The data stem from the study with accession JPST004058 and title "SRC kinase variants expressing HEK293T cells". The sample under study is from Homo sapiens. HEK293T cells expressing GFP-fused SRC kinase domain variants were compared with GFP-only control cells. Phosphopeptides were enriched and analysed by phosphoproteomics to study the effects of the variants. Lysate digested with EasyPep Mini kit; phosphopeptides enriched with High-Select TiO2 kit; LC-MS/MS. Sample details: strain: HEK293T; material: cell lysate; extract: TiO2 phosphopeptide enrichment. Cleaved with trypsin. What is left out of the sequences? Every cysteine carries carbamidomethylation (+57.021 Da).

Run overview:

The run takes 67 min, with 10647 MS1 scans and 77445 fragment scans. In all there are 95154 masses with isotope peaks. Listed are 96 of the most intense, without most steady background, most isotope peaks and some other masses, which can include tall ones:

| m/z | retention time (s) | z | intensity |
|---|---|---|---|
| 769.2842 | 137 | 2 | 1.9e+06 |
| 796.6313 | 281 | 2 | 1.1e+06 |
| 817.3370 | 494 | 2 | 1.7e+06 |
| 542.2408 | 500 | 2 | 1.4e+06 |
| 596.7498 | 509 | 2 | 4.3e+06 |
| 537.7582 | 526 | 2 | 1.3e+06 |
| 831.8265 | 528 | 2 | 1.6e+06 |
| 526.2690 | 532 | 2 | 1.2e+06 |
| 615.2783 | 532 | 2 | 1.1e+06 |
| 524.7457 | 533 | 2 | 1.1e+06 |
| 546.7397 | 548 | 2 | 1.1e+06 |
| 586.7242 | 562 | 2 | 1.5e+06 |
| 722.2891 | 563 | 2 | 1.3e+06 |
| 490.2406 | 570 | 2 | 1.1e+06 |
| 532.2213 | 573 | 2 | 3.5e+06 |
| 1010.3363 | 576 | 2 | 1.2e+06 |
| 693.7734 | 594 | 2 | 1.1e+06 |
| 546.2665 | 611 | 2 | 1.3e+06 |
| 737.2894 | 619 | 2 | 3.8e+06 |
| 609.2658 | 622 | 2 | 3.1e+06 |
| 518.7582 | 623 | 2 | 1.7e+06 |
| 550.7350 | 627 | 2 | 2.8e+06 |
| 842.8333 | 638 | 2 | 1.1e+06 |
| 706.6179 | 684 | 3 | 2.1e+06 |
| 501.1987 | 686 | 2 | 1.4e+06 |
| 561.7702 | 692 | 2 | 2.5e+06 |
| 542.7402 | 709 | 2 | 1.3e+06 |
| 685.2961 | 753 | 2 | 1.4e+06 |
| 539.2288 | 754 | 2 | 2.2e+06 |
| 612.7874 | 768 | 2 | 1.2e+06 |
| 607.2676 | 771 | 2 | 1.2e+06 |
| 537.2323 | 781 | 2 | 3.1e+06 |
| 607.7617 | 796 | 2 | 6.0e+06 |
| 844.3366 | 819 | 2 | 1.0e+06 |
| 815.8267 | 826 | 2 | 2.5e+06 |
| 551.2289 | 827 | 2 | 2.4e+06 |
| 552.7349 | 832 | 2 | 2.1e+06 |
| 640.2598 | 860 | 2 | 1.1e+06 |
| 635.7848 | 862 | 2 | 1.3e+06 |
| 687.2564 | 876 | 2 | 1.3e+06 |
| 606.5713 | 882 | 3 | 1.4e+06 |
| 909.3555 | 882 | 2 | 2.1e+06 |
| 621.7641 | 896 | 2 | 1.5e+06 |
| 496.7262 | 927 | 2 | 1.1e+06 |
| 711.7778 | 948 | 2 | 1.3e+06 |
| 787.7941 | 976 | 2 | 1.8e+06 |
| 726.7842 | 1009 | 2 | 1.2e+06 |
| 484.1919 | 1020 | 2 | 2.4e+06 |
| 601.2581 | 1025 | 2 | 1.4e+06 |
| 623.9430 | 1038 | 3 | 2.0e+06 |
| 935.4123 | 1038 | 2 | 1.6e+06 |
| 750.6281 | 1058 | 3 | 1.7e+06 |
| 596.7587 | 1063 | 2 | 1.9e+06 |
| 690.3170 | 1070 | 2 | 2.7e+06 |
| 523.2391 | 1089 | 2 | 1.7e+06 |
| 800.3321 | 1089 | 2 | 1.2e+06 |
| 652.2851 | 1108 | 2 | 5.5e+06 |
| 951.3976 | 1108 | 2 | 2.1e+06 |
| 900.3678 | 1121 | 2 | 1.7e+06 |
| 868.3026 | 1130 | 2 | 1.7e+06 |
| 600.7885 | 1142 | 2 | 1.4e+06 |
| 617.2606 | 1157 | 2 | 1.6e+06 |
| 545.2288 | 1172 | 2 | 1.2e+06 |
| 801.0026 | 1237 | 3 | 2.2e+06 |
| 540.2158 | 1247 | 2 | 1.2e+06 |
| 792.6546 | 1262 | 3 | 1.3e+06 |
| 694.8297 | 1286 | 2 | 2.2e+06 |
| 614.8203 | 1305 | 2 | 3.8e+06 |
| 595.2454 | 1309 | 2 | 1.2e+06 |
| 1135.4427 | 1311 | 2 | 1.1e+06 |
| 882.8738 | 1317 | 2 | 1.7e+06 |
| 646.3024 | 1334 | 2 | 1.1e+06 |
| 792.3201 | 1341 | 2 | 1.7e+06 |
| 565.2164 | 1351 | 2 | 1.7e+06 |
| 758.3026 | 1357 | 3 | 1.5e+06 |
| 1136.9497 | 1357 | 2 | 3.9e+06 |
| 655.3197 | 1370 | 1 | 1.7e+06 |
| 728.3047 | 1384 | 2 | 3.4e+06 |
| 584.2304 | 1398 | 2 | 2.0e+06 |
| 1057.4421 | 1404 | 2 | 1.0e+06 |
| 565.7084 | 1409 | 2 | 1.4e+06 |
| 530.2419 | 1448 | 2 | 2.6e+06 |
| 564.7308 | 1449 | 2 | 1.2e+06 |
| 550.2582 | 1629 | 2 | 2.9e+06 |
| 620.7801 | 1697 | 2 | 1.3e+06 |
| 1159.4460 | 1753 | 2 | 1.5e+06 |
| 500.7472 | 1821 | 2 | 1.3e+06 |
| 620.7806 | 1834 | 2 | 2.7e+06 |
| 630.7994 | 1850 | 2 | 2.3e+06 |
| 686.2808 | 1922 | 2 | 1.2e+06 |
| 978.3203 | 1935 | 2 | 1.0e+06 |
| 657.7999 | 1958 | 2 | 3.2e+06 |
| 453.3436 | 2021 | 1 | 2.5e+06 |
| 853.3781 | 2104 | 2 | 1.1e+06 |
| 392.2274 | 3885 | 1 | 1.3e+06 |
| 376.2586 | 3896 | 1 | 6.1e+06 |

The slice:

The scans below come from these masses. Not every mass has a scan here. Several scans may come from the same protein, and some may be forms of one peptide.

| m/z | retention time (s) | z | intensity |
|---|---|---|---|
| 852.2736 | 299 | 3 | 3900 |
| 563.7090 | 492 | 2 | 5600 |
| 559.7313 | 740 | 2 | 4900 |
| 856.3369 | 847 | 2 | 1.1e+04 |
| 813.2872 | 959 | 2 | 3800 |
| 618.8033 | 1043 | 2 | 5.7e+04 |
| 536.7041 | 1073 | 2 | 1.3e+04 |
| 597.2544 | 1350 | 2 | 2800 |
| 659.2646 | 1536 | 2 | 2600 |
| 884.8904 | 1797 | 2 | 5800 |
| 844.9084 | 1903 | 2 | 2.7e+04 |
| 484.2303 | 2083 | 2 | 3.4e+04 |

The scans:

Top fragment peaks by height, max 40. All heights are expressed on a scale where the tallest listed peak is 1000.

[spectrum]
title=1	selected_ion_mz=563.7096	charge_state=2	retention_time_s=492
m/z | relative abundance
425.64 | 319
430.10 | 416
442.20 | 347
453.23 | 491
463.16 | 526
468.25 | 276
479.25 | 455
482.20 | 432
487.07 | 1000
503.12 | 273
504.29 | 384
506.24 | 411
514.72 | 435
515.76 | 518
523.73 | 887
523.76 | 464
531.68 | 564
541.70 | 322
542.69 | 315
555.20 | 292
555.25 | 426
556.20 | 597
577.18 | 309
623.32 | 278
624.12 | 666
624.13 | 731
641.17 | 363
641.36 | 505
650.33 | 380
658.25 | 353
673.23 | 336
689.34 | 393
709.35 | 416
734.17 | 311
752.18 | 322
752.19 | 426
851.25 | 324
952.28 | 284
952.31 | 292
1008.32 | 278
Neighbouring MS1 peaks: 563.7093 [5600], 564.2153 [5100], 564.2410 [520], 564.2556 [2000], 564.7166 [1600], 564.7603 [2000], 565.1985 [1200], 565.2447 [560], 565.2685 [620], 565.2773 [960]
Fragment ions:
442.20: y_6 2+
487.07: b_2 +Y[+79.9663]Y[+79.9663]
624.13: b_3 +H
752.18: b_4 +Q
851.25: b_5 +V
952.31: b_6 +T
623.32: y_5-NH3
734.17: b_4-H2O
514.72: precursor-H3PO4 2+
555.20: precursor-NH3 2+
Assignment: Y[+79.9663]Y[+79.9663]HQVTR, probability 0.99
Source protein: TAF6-like RNA polymerase II p300/CBP-associated factor-associated factor 65 kDa subunit 6L (TAF6L, Q9Y6J9)

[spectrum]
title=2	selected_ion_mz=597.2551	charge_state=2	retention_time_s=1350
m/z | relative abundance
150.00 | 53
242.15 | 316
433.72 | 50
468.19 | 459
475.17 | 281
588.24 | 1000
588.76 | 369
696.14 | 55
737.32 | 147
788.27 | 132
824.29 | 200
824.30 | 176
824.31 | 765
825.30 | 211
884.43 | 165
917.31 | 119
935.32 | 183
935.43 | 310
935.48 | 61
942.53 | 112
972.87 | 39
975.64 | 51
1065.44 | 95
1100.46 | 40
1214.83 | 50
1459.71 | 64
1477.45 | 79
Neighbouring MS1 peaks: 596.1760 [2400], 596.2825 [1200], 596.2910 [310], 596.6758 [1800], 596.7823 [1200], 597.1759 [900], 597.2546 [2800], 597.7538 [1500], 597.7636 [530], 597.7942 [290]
Fragment ions:
475.17: y_3 +Y[+79.9663]GR
824.30: y_6 +SDF
1065.44: y_8 +LQ
242.15: b_2 +QL
935.32: y_7-NH3
588.24: precursor-H2O 2+
Assignment: QLQSDFY[+79.9663]GR, probability 0.99
Source protein: Early endosome antigen 1 (EEA1, Q15075)

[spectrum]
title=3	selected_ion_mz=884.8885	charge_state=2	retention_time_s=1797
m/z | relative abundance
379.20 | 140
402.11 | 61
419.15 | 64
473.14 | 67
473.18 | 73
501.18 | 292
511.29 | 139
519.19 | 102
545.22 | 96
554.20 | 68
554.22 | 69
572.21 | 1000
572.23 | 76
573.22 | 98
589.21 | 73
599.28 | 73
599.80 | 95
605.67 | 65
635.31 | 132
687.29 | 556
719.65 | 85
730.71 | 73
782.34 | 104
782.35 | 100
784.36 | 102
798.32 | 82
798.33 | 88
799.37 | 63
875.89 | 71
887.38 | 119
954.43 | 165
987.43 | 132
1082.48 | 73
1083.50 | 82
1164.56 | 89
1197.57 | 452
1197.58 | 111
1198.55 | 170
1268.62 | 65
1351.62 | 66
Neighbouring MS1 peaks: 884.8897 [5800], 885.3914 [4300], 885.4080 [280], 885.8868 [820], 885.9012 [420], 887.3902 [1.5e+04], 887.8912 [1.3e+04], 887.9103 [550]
Fragment ions:
519.19: y_3 +TY[+79.9663]R
687.29: y_5 +PA
987.43: y_8 +TAQ
1197.57: y_10 +PL
599.28: y_10 2+
1268.62: y_11 +A
402.11: b_3 +ASY[+79.9663]
501.18: b_4 +V
572.21: b_5 +A
782.34: b_7 +PL
954.43: b_9 +TA
1082.48: b_10 +Q
1351.62: b_13 +PAT
572.23: y_4-H2O
798.32: y_6-NH3
1083.50: y_9-NH3
554.20: b_5-H2O
473.18: a_4
875.89: precursor-H2O 2+
511.29: int(PLTAQ)
Assignment: ASY[+79.9663]VAPLTAQPATY[+79.9663]R, probability 0.98
Source protein: RNA-binding protein 14 (RBM14, Q96PK6)

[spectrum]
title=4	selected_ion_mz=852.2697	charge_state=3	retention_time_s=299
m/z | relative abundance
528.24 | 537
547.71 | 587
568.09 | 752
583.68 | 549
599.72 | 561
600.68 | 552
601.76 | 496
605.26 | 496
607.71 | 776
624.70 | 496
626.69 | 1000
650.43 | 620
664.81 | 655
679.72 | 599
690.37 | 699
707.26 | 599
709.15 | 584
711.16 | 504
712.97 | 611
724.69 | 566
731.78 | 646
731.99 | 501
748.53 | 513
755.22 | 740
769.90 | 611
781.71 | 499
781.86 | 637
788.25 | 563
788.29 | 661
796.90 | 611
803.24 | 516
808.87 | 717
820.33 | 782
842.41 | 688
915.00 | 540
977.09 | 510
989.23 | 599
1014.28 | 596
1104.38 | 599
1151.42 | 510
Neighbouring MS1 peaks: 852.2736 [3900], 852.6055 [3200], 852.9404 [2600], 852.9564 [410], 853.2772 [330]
Fragment ions: nothing assigned
Assignment: no confident match

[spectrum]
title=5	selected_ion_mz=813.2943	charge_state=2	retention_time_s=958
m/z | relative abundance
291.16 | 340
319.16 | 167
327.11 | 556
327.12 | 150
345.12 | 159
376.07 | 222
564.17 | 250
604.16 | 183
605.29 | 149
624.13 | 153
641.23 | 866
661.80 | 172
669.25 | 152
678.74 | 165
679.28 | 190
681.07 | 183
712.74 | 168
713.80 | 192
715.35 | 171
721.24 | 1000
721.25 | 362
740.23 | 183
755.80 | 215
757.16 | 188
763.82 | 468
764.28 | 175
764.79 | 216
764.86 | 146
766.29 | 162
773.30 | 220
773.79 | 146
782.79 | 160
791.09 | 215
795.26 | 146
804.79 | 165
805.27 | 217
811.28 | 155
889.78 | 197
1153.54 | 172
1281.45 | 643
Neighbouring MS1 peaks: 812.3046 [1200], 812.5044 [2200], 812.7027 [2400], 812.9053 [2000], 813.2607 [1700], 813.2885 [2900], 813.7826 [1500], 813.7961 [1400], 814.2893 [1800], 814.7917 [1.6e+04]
Fragment ions:
291.16: y_3 +GSK
1281.45: y_10
641.23: y_10 2+
721.24: y_11 2+ +C
345.12: b_3 +PSC
712.74: y_11-NH3 2+
327.11: b_3-H2O
764.28: precursor-H3PO4 2+
764.79: precursor-H3PO4 2+ isotope
Assignment: PSCPY[+79.9663]CCCAVGSK, probability 0.25
Source protein: Protein HIRA (HIRA, P54198), if the peptide is right

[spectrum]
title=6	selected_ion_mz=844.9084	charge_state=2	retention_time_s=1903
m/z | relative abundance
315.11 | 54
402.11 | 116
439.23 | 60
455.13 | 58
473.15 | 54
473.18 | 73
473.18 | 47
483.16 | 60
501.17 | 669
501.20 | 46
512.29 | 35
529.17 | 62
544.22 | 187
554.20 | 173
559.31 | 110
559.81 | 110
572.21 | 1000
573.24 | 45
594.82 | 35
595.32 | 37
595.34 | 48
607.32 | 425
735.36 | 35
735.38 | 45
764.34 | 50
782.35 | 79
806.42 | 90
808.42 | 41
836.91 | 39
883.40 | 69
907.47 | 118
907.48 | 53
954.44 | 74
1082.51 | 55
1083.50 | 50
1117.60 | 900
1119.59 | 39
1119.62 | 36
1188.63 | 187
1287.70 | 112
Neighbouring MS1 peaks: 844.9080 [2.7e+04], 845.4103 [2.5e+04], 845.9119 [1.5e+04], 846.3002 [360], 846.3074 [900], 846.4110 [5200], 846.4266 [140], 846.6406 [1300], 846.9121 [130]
Against scan 3, the neutral mass is about 79.96 Da lighter. The peaks in common include scan 3's b_3, b_4, b_5, b_7 and b_9. Shifted by that mass, divided by the ion's charge: that scan's y_3 to 439.23, y_5 to 607.32, y_8 to 907.47, y_10 to 1117.60, y_10 2+ to 559.31.
Fragment ions:
439.23: y_3 +TYR
607.32: y_5 +PA
735.38: y_6 +Q
806.42: y_7 +A
907.47: y_8 +T
1117.60: y_10 +PL
559.31: y_10 2+
1188.63: y_11 +A
594.82: y_11 2+
1287.70: y_12 +V
402.11: b_3 +ASY[+79.9663]
501.17: b_4 +V
572.21: b_5 +A
782.35: b_7 +PL
883.40: b_8 +T
954.44: b_9 +A
483.16: b_4-H2O
554.20: b_5-H2O
764.34: b_7-H2O
473.18: a_4
544.22: a_5
559.81: y_10 2+ isotope
595.32: y_11 2+ isotope
Assignment: ASY[+79.9663]VAPLTAQPATYR, probability 0.99
Source protein: RNA-binding protein 14 (RBM14, Q96PK6)

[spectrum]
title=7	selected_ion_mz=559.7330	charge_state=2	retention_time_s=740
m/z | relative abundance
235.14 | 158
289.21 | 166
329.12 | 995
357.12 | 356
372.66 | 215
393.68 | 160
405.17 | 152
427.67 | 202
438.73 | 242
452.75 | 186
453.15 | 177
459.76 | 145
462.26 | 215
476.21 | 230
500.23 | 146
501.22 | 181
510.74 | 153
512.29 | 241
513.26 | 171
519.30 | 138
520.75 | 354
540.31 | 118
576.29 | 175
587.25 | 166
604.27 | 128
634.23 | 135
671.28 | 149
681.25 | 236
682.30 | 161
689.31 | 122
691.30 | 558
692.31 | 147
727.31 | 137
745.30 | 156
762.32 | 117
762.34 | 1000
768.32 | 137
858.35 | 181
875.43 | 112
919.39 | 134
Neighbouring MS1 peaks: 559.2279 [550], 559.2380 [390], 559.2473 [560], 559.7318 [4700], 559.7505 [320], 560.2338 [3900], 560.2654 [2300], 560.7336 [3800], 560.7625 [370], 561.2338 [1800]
Fragment ions:
405.17: y_3 +DDR
476.21: y_4 +A
604.27: y_5 +Q
691.30: y_6 +S
762.34: y_7 +A
875.43: y_8 +I
357.12: b_2 +Y[+79.9663]I
587.25: y_5-NH3
745.30: y_7-NH3
372.66: y_7-H2O 2+
329.12: a_2
510.74: precursor-H3PO4 2+
Assignment: Y[+79.9663]IASQADDR, probability 0.99
Source protein: Protein HIRA (HIRA, P54198)

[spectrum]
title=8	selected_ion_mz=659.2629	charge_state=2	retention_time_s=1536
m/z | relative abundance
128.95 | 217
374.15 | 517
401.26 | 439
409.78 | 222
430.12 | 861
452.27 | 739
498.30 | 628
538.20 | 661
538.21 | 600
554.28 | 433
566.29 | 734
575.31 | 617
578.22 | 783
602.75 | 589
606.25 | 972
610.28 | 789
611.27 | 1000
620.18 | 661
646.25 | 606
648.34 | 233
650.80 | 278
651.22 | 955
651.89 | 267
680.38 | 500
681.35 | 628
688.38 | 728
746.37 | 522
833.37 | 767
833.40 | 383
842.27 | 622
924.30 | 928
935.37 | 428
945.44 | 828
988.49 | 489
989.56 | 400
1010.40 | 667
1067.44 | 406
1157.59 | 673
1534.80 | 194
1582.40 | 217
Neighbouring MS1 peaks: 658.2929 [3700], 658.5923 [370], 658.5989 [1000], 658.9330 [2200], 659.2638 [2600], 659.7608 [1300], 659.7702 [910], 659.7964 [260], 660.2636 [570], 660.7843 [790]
Fragment ions:
646.25: y_4
1010.40: y_7 +SYN
1067.44: y_8 +G
610.28: precursor-H3PO4 2+
Assignment: YSGSYNDY[+79.9663]LR, probability 0.70 or YSGSY[+79.9663]NDYLR, probability 0.15
These differ only in where the modification sits.
Source protein: RNA-binding protein 14 (RBM14, Q96PK6)

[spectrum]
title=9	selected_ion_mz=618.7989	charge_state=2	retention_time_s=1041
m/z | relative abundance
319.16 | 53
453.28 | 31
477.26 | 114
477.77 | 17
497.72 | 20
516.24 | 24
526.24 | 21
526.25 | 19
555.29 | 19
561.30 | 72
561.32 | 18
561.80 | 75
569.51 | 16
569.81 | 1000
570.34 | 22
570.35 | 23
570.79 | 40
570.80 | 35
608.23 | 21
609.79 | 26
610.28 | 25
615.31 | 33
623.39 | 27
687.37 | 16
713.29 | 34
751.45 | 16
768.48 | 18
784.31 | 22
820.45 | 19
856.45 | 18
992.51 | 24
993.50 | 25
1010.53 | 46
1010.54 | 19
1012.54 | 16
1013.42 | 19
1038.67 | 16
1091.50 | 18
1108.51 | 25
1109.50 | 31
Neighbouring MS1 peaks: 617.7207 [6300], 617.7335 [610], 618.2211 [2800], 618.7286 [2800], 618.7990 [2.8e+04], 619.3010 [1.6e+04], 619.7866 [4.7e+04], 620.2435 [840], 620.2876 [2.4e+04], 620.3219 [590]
Fragment ions:
319.16: y_3 +GDK
713.29: y_6 +VQS[+79.9663]
784.31: y_7 +A
526.24: y_10 2+ +PGL
1108.51: y_11 +G
453.28: b_5
623.39: b_7 +AV
751.45: b_8 +Q
516.24: y_5-H3PO4
615.31: y_6-H3PO4
856.45: y_9-H3PO4
477.26: y_10-H3PO4 2+
1010.53: y_11-H3PO4
1091.50: y_11-NH3
992.51: b_11-H3PO4
569.81: precursor-H3PO4 2+
609.79: precursor-H2O 2+
610.28: precursor-NH3 2+
993.50: b_11-H3PO4 isotope
1109.50: y_11 isotope
Assignment: KGPGLAVQS[+79.9663]GDK, probability 0.90
Source protein: RNA-binding protein 14 (RBM14, Q96PK6)

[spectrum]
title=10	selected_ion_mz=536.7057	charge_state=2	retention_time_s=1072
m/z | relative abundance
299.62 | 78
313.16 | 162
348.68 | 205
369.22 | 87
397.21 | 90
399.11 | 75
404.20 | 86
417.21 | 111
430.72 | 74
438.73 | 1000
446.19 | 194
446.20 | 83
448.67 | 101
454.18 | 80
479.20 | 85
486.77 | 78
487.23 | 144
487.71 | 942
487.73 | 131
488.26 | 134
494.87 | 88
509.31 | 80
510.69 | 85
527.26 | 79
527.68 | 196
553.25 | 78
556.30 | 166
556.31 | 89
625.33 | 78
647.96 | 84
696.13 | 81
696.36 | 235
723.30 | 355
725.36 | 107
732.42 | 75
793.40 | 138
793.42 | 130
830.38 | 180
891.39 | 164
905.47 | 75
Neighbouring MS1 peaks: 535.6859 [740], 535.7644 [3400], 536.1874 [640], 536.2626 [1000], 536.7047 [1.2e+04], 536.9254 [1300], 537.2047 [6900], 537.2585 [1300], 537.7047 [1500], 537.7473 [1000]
Fragment ions:
556.30: y_4
723.30: y_5 +S[+79.9663]
891.39: y_7 +PA
446.19: y_7 2+
625.33: y_5-H3PO4
313.16: y_5-H3PO4 2+
696.36: y_6-H3PO4
348.68: y_6-H3PO4 2+
793.42: y_7-H3PO4
397.21: y_7-H3PO4 2+
487.71: precursor-H3PO4 2+
Assignment: T[+79.9663]PAS[+79.9663]PHFR, probability 0.99
Source protein: Isoform PML-5 of Protein PML (PML, P29590-2)

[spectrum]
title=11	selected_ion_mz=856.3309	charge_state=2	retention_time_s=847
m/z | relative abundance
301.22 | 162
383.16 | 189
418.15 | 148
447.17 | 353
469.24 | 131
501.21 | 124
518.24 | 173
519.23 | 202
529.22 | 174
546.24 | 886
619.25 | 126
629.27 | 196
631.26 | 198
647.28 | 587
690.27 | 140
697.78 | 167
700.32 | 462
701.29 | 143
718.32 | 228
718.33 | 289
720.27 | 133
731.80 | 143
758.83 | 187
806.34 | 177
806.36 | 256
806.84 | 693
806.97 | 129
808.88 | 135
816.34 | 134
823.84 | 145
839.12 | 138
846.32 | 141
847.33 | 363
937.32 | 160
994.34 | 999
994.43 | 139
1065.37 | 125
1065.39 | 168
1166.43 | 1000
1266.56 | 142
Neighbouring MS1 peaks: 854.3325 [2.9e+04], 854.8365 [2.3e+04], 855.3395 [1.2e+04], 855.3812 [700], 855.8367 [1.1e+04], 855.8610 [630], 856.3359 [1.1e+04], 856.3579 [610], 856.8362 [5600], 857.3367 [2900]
Fragment ions:
418.15: y_2 +Y[+79.9663]R
937.32: y_7
994.34: y_8 +G
1065.39: y_9 +A
1166.43: y_10 +T
447.17: b_4
546.24: b_5 +V
647.28: b_6 +T
718.32: b_7 +A
629.27: b_6-H2O
700.32: b_7-H2O
701.29: b_7-NH3
518.24: a_5
847.33: precursor-H2O 2+
Assignment: SACQVTAGGSSQCY[+79.9663]R, probability 0.85
Source protein: Transcription termination factor 2 (TTF2, Q9UNY4)

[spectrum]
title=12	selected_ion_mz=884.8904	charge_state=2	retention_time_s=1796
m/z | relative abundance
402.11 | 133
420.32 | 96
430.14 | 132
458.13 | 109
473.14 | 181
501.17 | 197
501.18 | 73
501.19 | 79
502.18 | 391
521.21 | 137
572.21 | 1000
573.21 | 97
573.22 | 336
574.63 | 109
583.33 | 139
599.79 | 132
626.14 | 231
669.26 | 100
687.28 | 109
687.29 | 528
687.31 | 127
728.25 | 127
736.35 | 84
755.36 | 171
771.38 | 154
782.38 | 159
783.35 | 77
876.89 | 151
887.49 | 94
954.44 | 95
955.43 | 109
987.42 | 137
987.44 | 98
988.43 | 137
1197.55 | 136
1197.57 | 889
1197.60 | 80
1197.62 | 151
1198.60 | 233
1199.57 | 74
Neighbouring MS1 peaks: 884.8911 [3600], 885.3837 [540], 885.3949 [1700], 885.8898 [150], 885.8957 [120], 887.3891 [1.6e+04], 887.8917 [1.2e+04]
Same precursor as scan 3 and at about the same time. The peaks in common include that scan's b_3, b_4, b_5, b_9, y_5, y_8 and y_10.
Fragment ions:
687.28: y_5
987.44: y_8 +TAQ
1197.57: y_10 +PL
402.11: b_3 +ASY[+79.9663]
501.18: b_4 +V
572.21: b_5 +A
669.26: b_6 +P
954.44: b_9 +LTA
501.19: y_3-H2O
502.18: y_3-NH3
573.21: y_4-NH3
430.14: int(SY[+79.9663]V)
Assignment: ASY[+79.9663]VAPLTAQPATY[+79.9663]R, probability 0.90 or ASY[+79.9663]VAPLTAQPAT[+79.9663]YR, probability 0.05
These differ only in where the modification sits.
Source protein: RNA-binding protein 14 (RBM14, Q96PK6)

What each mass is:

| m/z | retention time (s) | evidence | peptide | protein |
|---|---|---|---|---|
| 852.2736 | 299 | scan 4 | no label | - |
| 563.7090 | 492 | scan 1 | Y[+79.9663]Y[+79.9663]HQVTR | TAF6L |
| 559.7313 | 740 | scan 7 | Y[+79.9663]IASQADDR | HIRA |
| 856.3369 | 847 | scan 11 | SACQVTAGGSSQCY[+79.9663]R | TTF2 |
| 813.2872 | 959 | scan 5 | PSCPY[+79.9663]CCCAVGSK (only a guess) | HIRA, if the peptide is right |
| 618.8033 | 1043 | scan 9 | KGPGLAVQS[+79.9663]GDK | RBM14 |
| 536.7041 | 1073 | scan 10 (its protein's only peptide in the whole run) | T[+79.9663]PAS[+79.9663]PHFR | PML (rests on one peptide) |
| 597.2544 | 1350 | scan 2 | QLQSDFY[+79.9663]GR | EEA1 |
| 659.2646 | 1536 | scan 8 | YSGSYNDY[+79.9663]LR (site uncertain) | RBM14 |
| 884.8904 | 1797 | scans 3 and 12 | ASY[+79.9663]VAPLTAQPATY[+79.9663]R | RBM14 |
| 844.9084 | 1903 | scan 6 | ASY[+79.9663]VAPLTAQPATYR | RBM14 |
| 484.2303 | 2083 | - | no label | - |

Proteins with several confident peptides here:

- Scans 3, 6, 8, 9 and 12: 3 peptides of RNA-binding protein 14 (RBM14, Q96PK6). These scans cover residues 153-164, 224-238 and 648-657 of its 669 residues.